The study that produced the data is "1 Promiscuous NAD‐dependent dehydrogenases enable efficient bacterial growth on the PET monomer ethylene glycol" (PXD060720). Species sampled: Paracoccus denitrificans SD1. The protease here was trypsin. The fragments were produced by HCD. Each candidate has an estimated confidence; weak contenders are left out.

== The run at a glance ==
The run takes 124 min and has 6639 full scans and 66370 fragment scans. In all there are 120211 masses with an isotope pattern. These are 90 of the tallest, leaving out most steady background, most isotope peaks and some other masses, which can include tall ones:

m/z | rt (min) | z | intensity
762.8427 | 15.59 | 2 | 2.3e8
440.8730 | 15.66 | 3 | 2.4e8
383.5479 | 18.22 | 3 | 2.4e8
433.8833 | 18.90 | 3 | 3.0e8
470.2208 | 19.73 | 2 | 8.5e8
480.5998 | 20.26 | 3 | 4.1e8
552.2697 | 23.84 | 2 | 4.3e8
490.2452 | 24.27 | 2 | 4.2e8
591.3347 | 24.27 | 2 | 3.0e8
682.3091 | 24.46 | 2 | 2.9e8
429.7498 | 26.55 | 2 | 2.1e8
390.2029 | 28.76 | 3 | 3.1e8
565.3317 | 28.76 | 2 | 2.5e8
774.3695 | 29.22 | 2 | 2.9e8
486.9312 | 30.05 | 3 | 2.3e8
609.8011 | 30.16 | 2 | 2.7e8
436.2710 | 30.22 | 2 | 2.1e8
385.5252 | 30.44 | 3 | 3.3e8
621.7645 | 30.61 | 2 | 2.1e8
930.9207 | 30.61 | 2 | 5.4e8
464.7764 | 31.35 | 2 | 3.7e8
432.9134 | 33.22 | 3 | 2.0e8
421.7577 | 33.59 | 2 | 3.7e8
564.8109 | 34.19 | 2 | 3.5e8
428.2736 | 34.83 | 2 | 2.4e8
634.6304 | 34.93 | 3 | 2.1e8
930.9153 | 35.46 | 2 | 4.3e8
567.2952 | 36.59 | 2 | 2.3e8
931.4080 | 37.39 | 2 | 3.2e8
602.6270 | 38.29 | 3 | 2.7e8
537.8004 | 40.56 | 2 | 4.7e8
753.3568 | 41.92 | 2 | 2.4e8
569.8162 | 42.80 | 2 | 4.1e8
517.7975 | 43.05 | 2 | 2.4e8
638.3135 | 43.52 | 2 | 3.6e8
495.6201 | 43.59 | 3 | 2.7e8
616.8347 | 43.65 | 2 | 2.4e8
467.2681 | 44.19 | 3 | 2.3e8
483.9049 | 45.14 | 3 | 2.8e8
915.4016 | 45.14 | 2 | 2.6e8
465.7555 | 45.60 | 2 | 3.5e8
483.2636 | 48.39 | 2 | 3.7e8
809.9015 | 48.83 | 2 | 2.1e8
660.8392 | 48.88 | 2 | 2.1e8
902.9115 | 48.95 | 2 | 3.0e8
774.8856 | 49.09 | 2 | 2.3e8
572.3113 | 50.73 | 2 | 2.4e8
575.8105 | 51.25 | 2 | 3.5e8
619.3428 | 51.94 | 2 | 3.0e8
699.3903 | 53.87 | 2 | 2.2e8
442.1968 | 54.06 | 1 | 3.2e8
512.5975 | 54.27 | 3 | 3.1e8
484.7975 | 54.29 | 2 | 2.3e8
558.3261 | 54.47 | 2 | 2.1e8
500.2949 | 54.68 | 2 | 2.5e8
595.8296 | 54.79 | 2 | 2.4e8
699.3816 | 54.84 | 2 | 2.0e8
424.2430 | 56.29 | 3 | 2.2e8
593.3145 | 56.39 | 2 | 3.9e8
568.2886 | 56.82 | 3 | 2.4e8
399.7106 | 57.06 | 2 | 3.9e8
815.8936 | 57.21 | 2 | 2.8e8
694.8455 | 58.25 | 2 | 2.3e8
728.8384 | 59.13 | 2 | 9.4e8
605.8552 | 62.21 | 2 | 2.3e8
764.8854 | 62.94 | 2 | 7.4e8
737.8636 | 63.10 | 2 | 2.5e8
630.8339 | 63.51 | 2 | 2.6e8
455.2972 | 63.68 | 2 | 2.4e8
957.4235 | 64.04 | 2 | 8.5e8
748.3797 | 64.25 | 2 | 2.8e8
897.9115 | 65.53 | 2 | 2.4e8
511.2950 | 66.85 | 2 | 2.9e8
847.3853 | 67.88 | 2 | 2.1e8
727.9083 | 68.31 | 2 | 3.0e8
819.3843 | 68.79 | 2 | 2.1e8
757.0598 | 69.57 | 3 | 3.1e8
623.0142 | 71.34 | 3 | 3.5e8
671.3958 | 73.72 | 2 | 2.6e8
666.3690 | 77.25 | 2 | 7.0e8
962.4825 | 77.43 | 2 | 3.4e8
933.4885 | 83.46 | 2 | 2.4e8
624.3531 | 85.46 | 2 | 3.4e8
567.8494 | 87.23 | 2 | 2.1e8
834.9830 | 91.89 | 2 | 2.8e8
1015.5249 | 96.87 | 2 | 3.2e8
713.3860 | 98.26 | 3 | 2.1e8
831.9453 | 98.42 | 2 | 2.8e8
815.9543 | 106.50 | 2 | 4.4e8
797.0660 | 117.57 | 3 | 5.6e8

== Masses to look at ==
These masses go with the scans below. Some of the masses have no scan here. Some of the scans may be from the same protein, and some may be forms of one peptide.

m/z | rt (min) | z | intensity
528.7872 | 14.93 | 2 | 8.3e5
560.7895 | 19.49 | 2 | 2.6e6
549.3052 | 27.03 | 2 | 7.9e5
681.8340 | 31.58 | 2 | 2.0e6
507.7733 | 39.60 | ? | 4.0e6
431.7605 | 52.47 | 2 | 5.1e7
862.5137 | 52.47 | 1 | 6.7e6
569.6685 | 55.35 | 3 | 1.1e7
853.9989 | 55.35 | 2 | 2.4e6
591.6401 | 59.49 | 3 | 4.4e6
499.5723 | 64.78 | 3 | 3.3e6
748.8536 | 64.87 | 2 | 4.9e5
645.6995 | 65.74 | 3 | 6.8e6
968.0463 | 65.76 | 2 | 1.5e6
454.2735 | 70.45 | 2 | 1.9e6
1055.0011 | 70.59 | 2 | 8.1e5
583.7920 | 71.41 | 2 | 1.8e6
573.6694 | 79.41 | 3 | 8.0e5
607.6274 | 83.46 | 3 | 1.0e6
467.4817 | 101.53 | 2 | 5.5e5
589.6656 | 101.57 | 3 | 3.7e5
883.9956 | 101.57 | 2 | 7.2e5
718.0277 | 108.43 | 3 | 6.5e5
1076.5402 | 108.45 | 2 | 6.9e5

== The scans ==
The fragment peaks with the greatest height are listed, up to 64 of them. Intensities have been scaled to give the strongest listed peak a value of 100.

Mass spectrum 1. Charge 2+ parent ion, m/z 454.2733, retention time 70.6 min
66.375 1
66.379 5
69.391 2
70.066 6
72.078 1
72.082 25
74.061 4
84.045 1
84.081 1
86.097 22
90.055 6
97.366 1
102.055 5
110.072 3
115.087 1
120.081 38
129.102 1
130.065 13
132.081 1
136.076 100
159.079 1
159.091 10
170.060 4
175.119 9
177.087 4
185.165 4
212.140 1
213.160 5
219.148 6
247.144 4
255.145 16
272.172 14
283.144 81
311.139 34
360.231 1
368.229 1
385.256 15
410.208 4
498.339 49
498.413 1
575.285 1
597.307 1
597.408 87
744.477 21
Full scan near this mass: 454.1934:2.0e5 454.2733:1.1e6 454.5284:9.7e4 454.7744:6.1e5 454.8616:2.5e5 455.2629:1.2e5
Marked peaks:
* 70.07 = imm P
* 72.08 = imm V
* 86.10 = imm L/I
* 120.08 = imm F
* 136.08 = imm Y
* 175.12 = y1
* 185.17 = internal VL-CO
* 213.16 = internal VL
* 219.15 = internal FV-CO
* 247.14 = internal FV
* 255.15 = y2-NH3
* 272.17 = y2
* 283.14 = a2
* 311.14 = b2
* 360.23 = internal FVL
* 368.23 = y3-NH3
* 385.26 = y3
* 410.21 = b3
* 498.34 = y4
* 597.41 = y5
* 744.48 = y6
Ranked matches: {"YFVLLPR": 0.99}

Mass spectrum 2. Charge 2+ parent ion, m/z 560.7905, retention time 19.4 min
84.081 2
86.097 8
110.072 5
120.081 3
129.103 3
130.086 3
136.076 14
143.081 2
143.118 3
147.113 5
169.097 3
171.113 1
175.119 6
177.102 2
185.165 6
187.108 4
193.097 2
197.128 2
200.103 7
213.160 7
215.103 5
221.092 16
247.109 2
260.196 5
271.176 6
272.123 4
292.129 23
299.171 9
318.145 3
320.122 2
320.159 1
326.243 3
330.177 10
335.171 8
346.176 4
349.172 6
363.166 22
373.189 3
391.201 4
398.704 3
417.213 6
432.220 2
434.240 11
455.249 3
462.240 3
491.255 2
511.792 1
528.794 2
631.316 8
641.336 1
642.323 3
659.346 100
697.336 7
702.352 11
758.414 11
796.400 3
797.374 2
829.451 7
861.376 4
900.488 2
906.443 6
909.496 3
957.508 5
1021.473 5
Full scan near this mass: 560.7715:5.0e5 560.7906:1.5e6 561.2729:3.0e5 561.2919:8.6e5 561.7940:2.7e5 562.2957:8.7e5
Marked peaks:
* 136.08 = imm Y
* 143.08 = internal AA
* 143.12 = internal AV-CO
* 169.10 = internal PA
* 171.11 = internal AV
* 175.12 = y1
* 193.10 = a2
* 197.13 = internal VP
* 200.10 = internal GAA
* 221.09 = b2
* 292.13 = b3
* 299.17 = internal GAAV
* 330.18 = y7++
* 335.17 = a4
* 363.17 = b4
* 491.26 = y5
* 641.34 = y7-H2O
* 642.32 = y7-NH3
* 659.35 = y7
* 758.41 = y8
* 829.45 = y9
* 900.49 = y10
* 957.51 = y11
Ranked matches: {"YGAAVPASASAR": 0.99}
Looks chimeric with: VDGFAAQQER, 2+, precursor 560.77. Ions: b2 215.10, b3 272.12, y3 432.22, y5 631.32, y6 702.35, y8 906.44, y9 1021.47

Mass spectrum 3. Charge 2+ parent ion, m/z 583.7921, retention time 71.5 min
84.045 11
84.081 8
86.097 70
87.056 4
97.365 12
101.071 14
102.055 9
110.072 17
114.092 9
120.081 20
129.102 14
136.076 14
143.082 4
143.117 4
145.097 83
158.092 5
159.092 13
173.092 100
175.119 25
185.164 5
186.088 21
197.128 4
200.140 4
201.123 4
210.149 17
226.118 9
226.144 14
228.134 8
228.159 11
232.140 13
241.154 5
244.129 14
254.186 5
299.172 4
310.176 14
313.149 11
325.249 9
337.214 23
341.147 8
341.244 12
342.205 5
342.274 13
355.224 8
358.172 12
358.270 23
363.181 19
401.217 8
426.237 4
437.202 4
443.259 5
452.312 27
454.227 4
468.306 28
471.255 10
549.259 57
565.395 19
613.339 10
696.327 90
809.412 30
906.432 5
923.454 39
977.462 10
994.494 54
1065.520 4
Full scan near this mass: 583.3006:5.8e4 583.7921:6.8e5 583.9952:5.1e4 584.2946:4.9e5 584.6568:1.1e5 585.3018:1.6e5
Marked peaks:
* 86.10 = imm L/I
* 87.06 = imm N
* 120.08 = imm F
* 143.08 = internal AA
* 145.10 = a2
* 158.09 = y1-NH3
* 159.09 = imm W
* 173.09 = b2
* 175.12 = y1
* 186.09 = internal AN
* 200.14 = internal NL-CO
* 226.12 = b3-H2O
* 228.13 = internal NL
* 232.14 = y2
* 244.13 = b3
* 299.17 = internal ANL
* 341.15 = b4-NH3
* 358.17 = b4
* 363.18 = y3
* 443.26 = a5
* 454.23 = b5-NH3
* 471.26 = b5
* 549.26 = y4
* 696.33 = y5
* 809.41 = y6
* 906.43 = y7-NH3
* 923.45 = y7
* 977.46 = y8-NH3
* 994.49 = y8
* 1065.52 = y9
Ranked matches: {"TAANLFWMGR": 0.99}

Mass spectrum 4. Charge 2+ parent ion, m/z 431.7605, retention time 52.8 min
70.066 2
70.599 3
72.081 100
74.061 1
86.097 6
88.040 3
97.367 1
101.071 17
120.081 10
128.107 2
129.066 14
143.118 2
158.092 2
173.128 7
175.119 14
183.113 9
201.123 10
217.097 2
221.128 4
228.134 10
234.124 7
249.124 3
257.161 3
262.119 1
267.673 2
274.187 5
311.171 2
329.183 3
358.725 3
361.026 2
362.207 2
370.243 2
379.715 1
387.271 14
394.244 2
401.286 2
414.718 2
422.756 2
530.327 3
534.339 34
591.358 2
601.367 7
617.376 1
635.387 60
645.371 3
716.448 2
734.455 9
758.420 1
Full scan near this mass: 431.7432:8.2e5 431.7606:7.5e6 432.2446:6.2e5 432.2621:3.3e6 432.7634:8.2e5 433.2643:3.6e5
Marked peaks:
* 72.08 = imm V
* 74.06 = imm T
* 86.10 = imm L/I
* 101.07 = a2
* 120.08 = imm F
* 129.07 = b2
* 158.09 = y1-NH3
* 173.13 = internal VT-CO
* 175.12 = y1
* 183.11 = internal VT-H2O
* 201.12 = internal VT
* 221.13 = internal TF-CO
* 228.13 = b3
* 249.12 = internal TF
* 257.16 = y2-NH3
* 267.67 = y4++
* 274.19 = y2
* 311.17 = b4-H2O
* 329.18 = b4
* 358.73 = y6-H2O++
* 362.21 = internal TFL
* 370.24 = y3-NH3
* 387.27 = y3
* 394.24 = y7-H2O++
* 422.76 = parent-H2O++
* 534.34 = y4
* 617.38 = y5-H2O
* 635.39 = y5
* 716.45 = y6-H2O
* 734.46 = y6
Ranked matches: {"GAVTFLVR": 0.99}

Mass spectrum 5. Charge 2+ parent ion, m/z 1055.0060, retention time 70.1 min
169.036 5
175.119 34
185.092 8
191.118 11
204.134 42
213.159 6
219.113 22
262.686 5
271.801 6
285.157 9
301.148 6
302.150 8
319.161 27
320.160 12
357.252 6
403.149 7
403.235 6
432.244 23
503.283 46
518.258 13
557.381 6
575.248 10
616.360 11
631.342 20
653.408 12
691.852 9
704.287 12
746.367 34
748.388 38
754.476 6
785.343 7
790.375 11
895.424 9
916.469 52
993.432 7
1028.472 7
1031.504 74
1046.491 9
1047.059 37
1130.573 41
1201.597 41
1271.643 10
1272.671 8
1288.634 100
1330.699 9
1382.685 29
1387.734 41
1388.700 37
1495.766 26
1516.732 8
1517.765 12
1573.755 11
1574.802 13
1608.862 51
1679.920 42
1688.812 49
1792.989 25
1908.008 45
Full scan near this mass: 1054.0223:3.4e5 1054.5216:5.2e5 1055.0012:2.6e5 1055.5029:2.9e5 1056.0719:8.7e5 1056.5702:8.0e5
Marked peaks: no ion series assigned
Ranked matches: none found

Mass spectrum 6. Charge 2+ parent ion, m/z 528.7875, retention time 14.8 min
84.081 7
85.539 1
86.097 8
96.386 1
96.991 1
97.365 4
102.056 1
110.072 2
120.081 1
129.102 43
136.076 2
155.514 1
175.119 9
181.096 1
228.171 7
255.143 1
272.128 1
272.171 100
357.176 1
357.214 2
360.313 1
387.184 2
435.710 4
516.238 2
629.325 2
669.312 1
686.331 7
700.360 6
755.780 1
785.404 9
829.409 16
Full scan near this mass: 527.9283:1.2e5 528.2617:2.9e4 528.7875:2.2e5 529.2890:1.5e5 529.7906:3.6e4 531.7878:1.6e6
Marked peaks:
* 84.08 = imm K-NH3
* 86.10 = imm L/I
* 102.06 = imm E
* 175.12 = y1
* 228.17 = b2
* 255.14 = y2-NH3
* 272.17 = y2
* 357.21 = b3
* 516.24 = y4
* 629.33 = y5
* 700.36 = y6
* 785.40 = b7
* 829.41 = y7
Ranked matches: {"VKEALEDPR": 0.99}

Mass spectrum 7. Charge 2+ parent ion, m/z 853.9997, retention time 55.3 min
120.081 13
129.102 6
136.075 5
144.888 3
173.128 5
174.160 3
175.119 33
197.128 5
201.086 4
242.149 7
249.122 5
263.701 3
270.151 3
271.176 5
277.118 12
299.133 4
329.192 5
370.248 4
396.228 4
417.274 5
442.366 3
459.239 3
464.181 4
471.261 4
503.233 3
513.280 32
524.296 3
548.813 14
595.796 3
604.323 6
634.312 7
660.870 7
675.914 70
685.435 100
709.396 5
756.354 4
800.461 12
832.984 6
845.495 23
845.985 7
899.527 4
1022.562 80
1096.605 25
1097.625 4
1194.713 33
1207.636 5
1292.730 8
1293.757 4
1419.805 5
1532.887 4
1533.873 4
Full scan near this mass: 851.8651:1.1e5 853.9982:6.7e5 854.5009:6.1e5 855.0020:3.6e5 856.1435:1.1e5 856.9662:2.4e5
Marked peaks:
* 175.12 = y1
* 197.13 = internal PV
* 242.15 = b2
* 271.18 = y2-NH3
* 370.25 = y3-NH3
* 396.23 = b7-NH3++
* 513.28 = b4
* 604.32 = b11++
* 660.87 = b12++
* 675.91 = y12++
* 685.44 = y6
* 709.40 = b6
* 800.46 = y7
* 845.50 = parent-NH3++
* 899.53 = y8
* 1022.56 = b9
* 1194.71 = y11
* 1207.64 = b11
* 1419.81 = b13
* 1532.89 = b14
Ranked matches: {"IQDRPVVVDGQIVIR": 0.99}

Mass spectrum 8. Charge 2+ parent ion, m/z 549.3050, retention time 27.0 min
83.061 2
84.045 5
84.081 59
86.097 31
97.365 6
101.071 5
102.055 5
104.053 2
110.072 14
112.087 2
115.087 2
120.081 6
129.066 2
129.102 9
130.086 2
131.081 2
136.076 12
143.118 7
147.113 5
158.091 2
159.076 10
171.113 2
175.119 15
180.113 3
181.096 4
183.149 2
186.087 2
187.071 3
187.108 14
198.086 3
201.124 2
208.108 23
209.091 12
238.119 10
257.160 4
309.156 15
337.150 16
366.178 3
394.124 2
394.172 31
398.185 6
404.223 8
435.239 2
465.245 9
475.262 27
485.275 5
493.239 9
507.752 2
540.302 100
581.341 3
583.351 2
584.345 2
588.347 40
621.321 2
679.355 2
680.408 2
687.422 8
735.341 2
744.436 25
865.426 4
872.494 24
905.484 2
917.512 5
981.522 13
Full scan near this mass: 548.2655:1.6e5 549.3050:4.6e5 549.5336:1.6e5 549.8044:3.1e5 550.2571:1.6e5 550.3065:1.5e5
Marked peaks:
* 84.05 = imm Q-NH3
* 86.10 = imm L/I
* 101.07 = a1
* 112.09 = imm R-NH3
* 129.07 = internal GA
* 131.08 = internal AS-CO
* 158.09 = y1-NH3
* 159.08 = internal AS
* 175.12 = y1
* 186.09 = internal GAG
* 208.11 = b2-H2O
* 209.09 = b2-NH3
* 337.15 = b4-NH3
* 394.17 = b5-NH3
* 404.22 = y4
* 475.26 = y5
* 485.28 = y11++
* 493.24 = b6-NH3
* 540.30 = parent-H2O++
* 588.35 = y6
* 744.44 = y8
* 872.49 = y10
* 905.48 = b11-H2O
Ranked matches: {"QPGAGVIASAAR": 0.99}

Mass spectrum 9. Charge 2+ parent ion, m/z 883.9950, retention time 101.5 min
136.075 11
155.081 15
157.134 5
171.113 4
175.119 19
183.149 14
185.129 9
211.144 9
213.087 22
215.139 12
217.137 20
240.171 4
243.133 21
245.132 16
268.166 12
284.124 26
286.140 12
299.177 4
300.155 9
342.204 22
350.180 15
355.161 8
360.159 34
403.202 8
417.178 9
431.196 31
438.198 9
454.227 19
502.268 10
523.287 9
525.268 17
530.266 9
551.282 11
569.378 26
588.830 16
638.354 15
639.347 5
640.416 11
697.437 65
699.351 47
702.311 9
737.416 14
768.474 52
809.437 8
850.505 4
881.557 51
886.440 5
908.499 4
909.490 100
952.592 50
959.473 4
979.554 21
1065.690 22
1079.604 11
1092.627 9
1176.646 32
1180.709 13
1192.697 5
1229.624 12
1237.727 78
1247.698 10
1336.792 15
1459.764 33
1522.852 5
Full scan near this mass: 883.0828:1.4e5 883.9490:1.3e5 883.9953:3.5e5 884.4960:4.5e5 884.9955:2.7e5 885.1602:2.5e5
Marked peaks:
* 157.13 = internal LA-CO
* 171.11 = internal AV
* 175.12 = y1
* 183.15 = internal PL-CO
* 185.13 = internal LA
* 211.14 = internal PL
* 217.14 = a2
* 245.13 = b2
* 286.14 = internal DAV
* 300.16 = internal LDA
* 360.16 = b3
* 403.20 = a4
* 431.20 = b4
* 502.27 = a5
* 530.27 = b5
* 569.38 = y5
* 640.42 = y6
* 697.44 = y7
* 702.31 = b7
* 768.47 = y8
* 881.56 = y9
* 886.44 = b9
* 952.59 = y10
* 1065.69 = y11
* 1180.71 = y12
* 1237.73 = y13
* 1336.79 = y14
* 1522.85 = y16
Ranked matches: {"MLDAVGDLALAGAPLLAR": 0.99}

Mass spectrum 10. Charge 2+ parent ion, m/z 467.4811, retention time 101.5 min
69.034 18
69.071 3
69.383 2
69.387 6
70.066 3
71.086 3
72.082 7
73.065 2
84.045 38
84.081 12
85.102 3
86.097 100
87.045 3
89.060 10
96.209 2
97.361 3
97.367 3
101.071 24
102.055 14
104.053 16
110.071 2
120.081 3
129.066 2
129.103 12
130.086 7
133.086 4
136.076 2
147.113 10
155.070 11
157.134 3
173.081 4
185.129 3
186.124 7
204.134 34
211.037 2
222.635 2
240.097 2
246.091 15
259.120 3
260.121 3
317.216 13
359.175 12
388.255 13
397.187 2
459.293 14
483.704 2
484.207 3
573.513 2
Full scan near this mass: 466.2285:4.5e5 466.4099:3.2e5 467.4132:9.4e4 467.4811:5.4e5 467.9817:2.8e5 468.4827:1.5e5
Marked peaks: no ion series assigned
Ranked matches: no confident match

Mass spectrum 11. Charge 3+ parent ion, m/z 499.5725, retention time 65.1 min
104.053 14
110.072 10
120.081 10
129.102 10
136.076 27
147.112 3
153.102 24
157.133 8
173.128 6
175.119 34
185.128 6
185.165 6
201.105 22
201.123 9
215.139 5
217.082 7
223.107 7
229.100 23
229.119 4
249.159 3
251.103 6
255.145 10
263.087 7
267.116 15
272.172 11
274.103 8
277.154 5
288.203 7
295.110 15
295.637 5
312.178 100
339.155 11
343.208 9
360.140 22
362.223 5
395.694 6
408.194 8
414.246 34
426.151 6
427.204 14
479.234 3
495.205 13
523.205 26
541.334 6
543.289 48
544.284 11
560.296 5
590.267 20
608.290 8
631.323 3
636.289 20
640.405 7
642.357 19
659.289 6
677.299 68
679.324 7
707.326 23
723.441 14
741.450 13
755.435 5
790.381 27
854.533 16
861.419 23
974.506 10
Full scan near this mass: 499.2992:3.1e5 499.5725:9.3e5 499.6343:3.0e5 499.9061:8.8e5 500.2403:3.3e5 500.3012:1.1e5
Marked peaks:
* 104.05 = imm M
* 110.07 = imm H
* 136.08 = imm Y
* 157.13 = internal LA-CO
* 173.13 = internal LS-CO
* 175.12 = y1
* 185.13 = internal LA
* 201.11 = a2
* 201.12 = internal LS
* 223.11 = internal SY-CO
* 229.10 = b2
* 249.16 = internal YL-CO
* 251.10 = internal SY
* 263.09 = internal MM
* 267.12 = internal MY-CO
* 277.15 = internal YL
* 295.11 = internal MY
* 295.64 = y4++
* 312.18 = y2
* 339.16 = y5++
* 360.14 = b3
* 395.69 = y6++
* 408.19 = internal MYL
* 426.15 = internal MMY
* 427.20 = y3
* 479.23 = internal MYLA
* 523.21 = b4
* 590.27 = y4
* 608.29 = a5
* 636.29 = b5
* 659.29 = y5-H2O
* 677.30 = y5
* 707.33 = b6
* 790.38 = y6
* 861.42 = y7
* 974.51 = y8
Ranked matches: {"PMMYLALSYDHR": 0.99}

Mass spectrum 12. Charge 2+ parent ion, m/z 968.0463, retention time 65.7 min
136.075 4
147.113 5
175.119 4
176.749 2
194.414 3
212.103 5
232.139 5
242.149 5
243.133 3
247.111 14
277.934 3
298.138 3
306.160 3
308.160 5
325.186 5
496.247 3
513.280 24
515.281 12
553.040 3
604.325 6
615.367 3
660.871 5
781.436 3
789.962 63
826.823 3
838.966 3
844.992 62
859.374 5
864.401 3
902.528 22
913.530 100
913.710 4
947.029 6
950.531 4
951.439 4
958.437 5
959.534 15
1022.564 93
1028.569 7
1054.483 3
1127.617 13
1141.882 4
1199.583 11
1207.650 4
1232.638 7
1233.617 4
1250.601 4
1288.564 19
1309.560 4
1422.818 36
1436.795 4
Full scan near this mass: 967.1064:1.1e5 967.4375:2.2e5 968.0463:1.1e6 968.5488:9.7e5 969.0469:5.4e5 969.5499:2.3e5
Relative to scan 7, this peptide measures about 228.09 Da heavier. Shared peaks include scan 7's b2, b4, b9, b11, b11++ and b12++. Moved by the same mass, divided by the ion's charge: that scan's y6 to 913.53 (y8 here), y7 to 1028.57 (y9 here), y8 to 1127.62 (y10 here), y11 to 1422.82 (y13 here), y12++ to 789.96 (y14++ here).
Marked peaks:
* 242.15 = b2
* 247.11 = y2
* 496.25 = b4-NH3
* 513.28 = b4
* 604.33 = b11++
* 615.37 = y5
* 660.87 = b12++
* 781.44 = y14-NH3++
* 789.96 = y14++
* 838.97 = y15-NH3++
* 844.99 = b15++
* 913.53 = y8
* 959.53 = parent-NH3++
* 1022.56 = b9
* 1028.57 = y9
* 1127.62 = y10
* 1207.65 = b11
* 1422.82 = y13
Ranked matches: {"IQDRPVVVDGQIVIRPM": 0.99}

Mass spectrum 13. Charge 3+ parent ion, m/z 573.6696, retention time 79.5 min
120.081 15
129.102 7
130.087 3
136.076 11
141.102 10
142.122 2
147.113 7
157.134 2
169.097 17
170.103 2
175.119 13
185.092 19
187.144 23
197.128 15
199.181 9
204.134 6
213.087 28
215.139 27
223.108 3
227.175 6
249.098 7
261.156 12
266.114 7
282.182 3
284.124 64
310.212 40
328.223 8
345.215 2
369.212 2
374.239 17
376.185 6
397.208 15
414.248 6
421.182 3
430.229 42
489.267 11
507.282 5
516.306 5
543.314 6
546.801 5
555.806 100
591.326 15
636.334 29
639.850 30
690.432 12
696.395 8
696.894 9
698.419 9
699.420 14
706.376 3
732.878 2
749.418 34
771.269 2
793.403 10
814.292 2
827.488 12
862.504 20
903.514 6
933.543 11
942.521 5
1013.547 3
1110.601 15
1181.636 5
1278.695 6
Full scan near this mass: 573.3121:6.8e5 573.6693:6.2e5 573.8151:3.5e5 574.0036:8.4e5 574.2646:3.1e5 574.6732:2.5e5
Marked peaks:
* 120.08 = imm F
* 141.10 = internal PA-CO
* 169.10 = internal PA
* 175.12 = y1
* 187.14 = a2
* 197.13 = b2-H2O
* 199.18 = internal IL-CO
* 215.14 = b2
* 227.18 = internal IL
* 282.18 = internal LPA
* 284.12 = internal PAD
* 310.21 = b3-H2O
* 328.22 = b3
* 414.25 = y7++
* 421.18 = internal PADH
* 507.28 = y9++
* 546.80 = y10-H2O++
* 555.81 = y10++
* 591.33 = y11++
* 639.85 = y12++
* 690.43 = y6
* 696.40 = y13++
* 696.89 = y13++ isotope
* 827.49 = y7
* 942.52 = y8
* 1013.55 = y9
* 1110.60 = y10
* 1181.64 = y11
* 1278.70 = y12
Ranked matches: {"LTILPAPADHGIVFVR": 0.99}

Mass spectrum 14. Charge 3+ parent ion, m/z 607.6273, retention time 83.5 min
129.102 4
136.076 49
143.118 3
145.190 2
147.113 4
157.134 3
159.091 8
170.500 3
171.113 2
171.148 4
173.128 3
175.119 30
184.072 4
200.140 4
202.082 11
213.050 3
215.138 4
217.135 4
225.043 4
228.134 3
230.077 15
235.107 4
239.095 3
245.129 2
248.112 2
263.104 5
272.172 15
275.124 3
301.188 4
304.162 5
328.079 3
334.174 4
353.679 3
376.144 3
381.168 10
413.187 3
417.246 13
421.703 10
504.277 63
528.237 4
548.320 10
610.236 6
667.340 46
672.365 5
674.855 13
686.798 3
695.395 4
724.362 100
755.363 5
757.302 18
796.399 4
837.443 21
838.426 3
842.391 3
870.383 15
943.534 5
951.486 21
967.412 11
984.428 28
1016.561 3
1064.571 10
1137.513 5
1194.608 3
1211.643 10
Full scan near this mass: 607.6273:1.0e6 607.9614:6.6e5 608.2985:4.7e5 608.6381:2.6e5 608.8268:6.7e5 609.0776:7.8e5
Marked peaks:
* 136.08 = imm Y
* 143.12 = internal LG-CO
* 159.09 = imm W
* 171.11 = internal LG
* 175.12 = y1
* 200.14 = internal IN-CO
* 202.08 = a2
* 213.05 = b2-NH3
* 228.13 = internal IN
* 230.08 = b2
* 304.16 = y2
* 334.17 = y5++
* 353.68 = y6-H2O++
* 381.17 = internal GWH
* 417.25 = y3
* 504.28 = y4
* 528.24 = internal GWHF
* 610.24 = b5
* 667.34 = y5
* 674.86 = y11++
* 724.36 = y6
* 757.30 = b6
* 796.40 = y13++
* 837.44 = y7
* 842.39 = a7
* 870.38 = b7
* 951.49 = y8
* 967.41 = b8-NH3
* 984.43 = b8
* 1064.57 = y9
* 1137.51 = b10-NH3
* 1194.61 = y10-NH3
* 1211.64 = y10
Ranked matches: {"NDGWHFINLGYSLER": 0.99}

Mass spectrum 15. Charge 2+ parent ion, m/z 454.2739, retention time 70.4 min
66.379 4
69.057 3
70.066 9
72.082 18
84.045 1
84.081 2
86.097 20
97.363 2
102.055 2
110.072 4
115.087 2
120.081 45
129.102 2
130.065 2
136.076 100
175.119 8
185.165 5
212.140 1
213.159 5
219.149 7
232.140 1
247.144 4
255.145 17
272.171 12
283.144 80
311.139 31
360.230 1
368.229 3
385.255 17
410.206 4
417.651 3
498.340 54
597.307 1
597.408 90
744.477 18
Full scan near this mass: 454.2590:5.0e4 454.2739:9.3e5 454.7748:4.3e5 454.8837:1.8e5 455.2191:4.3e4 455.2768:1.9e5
The same precursor as scan 1 and at about the same time. The peaks in common include that scan's b2, b3, y1, y2, y3, y4, y5 and y6.
Marked peaks:
* 70.07 = imm P
* 72.08 = imm V
* 86.10 = imm L/I
* 120.08 = imm F
* 136.08 = imm Y
* 175.12 = y1
* 185.17 = internal VL-CO
* 213.16 = internal VL
* 219.15 = internal FV-CO
* 247.14 = internal FV
* 255.15 = y2-NH3
* 272.17 = y2
* 283.14 = a2
* 311.14 = b2
* 360.23 = internal FVL
* 368.23 = y3-NH3
* 385.26 = y3
* 410.21 = b3
* 498.34 = y4
* 597.41 = y5
* 744.48 = y6
Ranked matches: {"YFVLLPR": 0.99}

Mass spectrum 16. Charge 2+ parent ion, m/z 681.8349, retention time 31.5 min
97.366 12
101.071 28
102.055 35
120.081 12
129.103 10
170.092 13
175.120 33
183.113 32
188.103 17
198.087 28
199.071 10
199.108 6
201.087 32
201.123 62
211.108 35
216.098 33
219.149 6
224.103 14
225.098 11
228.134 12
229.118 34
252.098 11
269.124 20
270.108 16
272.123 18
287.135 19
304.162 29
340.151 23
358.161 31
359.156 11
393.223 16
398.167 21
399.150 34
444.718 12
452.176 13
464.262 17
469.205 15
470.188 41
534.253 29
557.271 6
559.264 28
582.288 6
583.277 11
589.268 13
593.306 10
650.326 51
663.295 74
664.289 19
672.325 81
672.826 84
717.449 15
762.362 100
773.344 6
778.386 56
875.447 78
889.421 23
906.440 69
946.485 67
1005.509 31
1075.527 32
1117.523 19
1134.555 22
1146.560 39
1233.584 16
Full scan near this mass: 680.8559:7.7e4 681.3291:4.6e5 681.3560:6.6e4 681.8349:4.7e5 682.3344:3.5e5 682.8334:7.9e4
Marked peaks:
* 101.07 = imm Q
* 102.06 = a1
* 120.08 = imm F
* 175.12 = y1
* 201.12 = a2
* 211.11 = b2-H2O
* 229.12 = b2
* 340.15 = b3-H2O
* 358.16 = b3
* 393.22 = y3
* 444.72 = y8-H2O++
* 464.26 = y4
* 559.26 = y10-NH3++
* 593.31 = y5
* 650.33 = y6
* 672.83 = parent-H2O++
* 778.39 = y7
* 889.42 = y8-NH3
* 906.44 = y8
* 1005.51 = y9
* 1117.52 = b10
* 1134.56 = y10
Ranked matches: {"EVEVQQGEAFAR": 0.99}
Looks chimeric with: QSAEALVETEER, 2+, precursor 681.33. Ions: b2 216.10, b3 287.14, y2 304.16, y4 534.25, y5 663.30, y6 762.36, y7 875.45, y8 946.49, y9 1075.53, y10 1146.56

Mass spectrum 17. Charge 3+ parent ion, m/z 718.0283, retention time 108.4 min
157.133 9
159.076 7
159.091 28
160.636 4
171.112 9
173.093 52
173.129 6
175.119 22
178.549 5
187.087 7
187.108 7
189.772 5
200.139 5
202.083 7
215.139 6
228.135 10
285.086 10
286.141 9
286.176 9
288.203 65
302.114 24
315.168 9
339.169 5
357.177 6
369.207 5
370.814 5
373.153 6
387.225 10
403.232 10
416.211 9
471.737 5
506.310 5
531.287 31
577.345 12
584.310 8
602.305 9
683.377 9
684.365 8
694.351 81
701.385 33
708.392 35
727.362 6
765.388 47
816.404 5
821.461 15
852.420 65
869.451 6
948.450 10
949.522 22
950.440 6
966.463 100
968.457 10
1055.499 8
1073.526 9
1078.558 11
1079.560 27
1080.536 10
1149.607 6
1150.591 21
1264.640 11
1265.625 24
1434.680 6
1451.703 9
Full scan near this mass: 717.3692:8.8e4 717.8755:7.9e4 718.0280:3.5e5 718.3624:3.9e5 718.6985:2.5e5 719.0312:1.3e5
Marked peaks:
* 159.08 = internal SA
* 159.09 = imm W
* 173.09 = b2
* 175.12 = y1
* 200.14 = internal QV-CO
* 202.08 = internal NS
* 215.14 = internal LT
* 228.14 = internal QV
* 286.18 = b3
* 288.20 = y2
* 302.11 = internal WD
* 315.17 = internal SQV
* 339.17 = y5-NH3++
* 369.21 = b4-H2O
* 373.15 = internal WDA
* 387.23 = b4
* 403.23 = y3
* 416.21 = internal TSQV
* 531.29 = y4
* 584.31 = b6-H2O
* 602.31 = b6
* 683.38 = b7-H2O
* 684.37 = b7-NH3
* 694.35 = y5
* 701.39 = b7
* 765.39 = y6
* 852.42 = y7
* 869.45 = b8-H2O
* 948.45 = y8-H2O
* 966.46 = y8
* 1055.50 = b10-H2O
* 1073.53 = b10
* 1079.56 = y9
* 1150.59 = y10
* 1265.63 = y11
* 1434.68 = y12-NH3
* 1451.70 = y12
Ranked matches: {"TALTSQVWDALNSAYQDLR": 0.99}
Looks chimeric with: AVDAEQLMAALFR, 2+, precursor 717.87. Ions: b2 171.11, b3 286.14, b4 357.18, y4 506.31, y5 577.35, b7 727.36, y10 1149.61, y11 1264.64

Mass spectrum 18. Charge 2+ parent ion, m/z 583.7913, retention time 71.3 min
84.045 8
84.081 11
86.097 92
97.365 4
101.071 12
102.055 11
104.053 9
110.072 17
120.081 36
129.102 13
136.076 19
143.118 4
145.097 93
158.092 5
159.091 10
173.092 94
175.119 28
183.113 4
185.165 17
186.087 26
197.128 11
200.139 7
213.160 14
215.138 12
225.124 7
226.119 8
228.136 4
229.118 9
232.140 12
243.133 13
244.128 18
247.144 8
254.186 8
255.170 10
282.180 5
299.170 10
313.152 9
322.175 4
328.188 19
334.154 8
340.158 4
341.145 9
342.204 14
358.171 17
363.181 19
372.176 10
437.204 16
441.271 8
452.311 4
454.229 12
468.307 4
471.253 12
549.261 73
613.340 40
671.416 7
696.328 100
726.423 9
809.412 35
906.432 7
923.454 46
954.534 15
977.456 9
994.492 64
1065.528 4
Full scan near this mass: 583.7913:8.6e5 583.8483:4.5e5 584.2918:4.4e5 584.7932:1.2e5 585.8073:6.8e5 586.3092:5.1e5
Same precursor as scan 3 and at about the same time. Recurring here: that scan's y2, y3, y4, y5, y6, y7, y8 and y9.
Marked peaks:
* 86.10 = imm L/I
* 104.05 = imm M
* 120.08 = imm F
* 145.10 = a2
* 158.09 = y1-NH3
* 159.09 = imm W
* 173.09 = b2
* 175.12 = y1
* 186.09 = internal AN
* 200.14 = internal NL-CO
* 226.12 = b3-H2O
* 228.14 = internal NL
* 232.14 = y2
* 244.13 = b3
* 299.17 = internal ANL
* 334.15 = internal FW
* 340.16 = b4-H2O
* 341.15 = b4-NH3
* 358.17 = b4
* 363.18 = y3
* 454.23 = b5-NH3
* 471.25 = b5
* 549.26 = y4
* 696.33 = y5
* 809.41 = y6
* 906.43 = y7-NH3
* 923.45 = y7
* 994.49 = y8
* 1065.53 = y9
Ranked matches: {"TAANLFWMGR": 0.99}
Looks chimeric with: LVDLLPLNNR, 2+, precursor 583.85. Ions: b2 213.16, b3 328.19, b4 441.27, y5 613.34, y6 726.42, y8 954.53

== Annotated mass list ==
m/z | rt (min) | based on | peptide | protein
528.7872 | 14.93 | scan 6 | VKEALEDPR | Dihydrolipoyllysine-residue succinyltransferase component of 2-oxoglutarate dehydrogenase complex (A1AZH2)
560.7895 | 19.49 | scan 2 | YGAAVPASASAR | DUF403 domain-containing protein (A1B092)
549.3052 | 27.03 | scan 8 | QPGAGVIASAAR | lpxC
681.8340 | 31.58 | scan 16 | EVEVQQGEAFAR | lpxC
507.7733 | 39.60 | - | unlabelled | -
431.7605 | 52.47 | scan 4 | GAVTFLVR | Dihydrolipoyllysine-residue succinyltransferase component of 2-oxoglutarate dehydrogenase complex (A1AZH2)
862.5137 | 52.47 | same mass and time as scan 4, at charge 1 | GAVTFLVR | Dihydrolipoyllysine-residue succinyltransferase component of 2-oxoglutarate dehydrogenase complex (A1AZH2)
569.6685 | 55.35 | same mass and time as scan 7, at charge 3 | IQDRPVVVDGQIVIR | Dihydrolipoyllysine-residue succinyltransferase component of 2-oxoglutarate dehydrogenase complex (A1AZH2)
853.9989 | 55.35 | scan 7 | IQDRPVVVDGQIVIR | Dihydrolipoyllysine-residue succinyltransferase component of 2-oxoglutarate dehydrogenase complex (A1AZH2)
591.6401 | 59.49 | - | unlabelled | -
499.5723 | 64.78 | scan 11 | PMMYLALSYDHR | Dihydrolipoyllysine-residue succinyltransferase component of 2-oxoglutarate dehydrogenase complex (A1AZH2)
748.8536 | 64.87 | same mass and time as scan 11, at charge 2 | PMMYLALSYDHR | Dihydrolipoyllysine-residue succinyltransferase component of 2-oxoglutarate dehydrogenase complex (A1AZH2)
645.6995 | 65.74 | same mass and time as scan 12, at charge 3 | IQDRPVVVDGQIVIRPM | Dihydrolipoyllysine-residue succinyltransferase component of 2-oxoglutarate dehydrogenase complex (A1AZH2)
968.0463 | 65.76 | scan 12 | IQDRPVVVDGQIVIRPM | Dihydrolipoyllysine-residue succinyltransferase component of 2-oxoglutarate dehydrogenase complex (A1AZH2)
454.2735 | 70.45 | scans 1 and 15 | YFVLLPR | DUF403 domain-containing protein (A1B092)
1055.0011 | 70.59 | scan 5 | unlabelled | -
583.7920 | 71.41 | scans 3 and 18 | TAANLFWMGR | DUF403 domain-containing protein (A1B092)
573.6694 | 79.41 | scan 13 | LTILPAPADHGIVFVR | lpxC
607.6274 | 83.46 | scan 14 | NDGWHFINLGYSLER | DUF403 domain-containing protein (A1B092)
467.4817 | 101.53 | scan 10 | unlabelled | -
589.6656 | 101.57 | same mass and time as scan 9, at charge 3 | MLDAVGDLALAGAPLLAR | lpxC
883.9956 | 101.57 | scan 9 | MLDAVGDLALAGAPLLAR | lpxC
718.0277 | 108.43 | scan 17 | TALTSQVWDALNSAYQDLR | DUF403 domain-containing protein (A1B092)
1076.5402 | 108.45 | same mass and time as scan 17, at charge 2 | TALTSQVWDALNSAYQDLR | DUF403 domain-containing protein (A1B092)

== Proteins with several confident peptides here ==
- Scans 1, 2, 3, 14, 15, 17 and 18: 5 peptides of DUF403 domain-containing protein (Pden_0824, A1B092). These scans cover residues 5-14, 102-120, 157-171, 183-189 and 260-271 of its 319 residues.
- Scans 4, 6, 7, 11 and 12: 5 peptides of Dihydrolipoyllysine-residue succinyltransferase component of 2-oxoglutarate dehydrogenase complex (Pden_0554, A1AZH2). These scans cover residues 456-482 and 488-504 of its 510 residues.
- Scans 8, 9, 13 and 16: 4 peptides of UDP-3-O-acyl-N-acetylglucosamine deacetylase (lpxC, A1BAK6). These scans cover residues 24-39, 132-143, 235-252 and 290-301 of its 312 residues.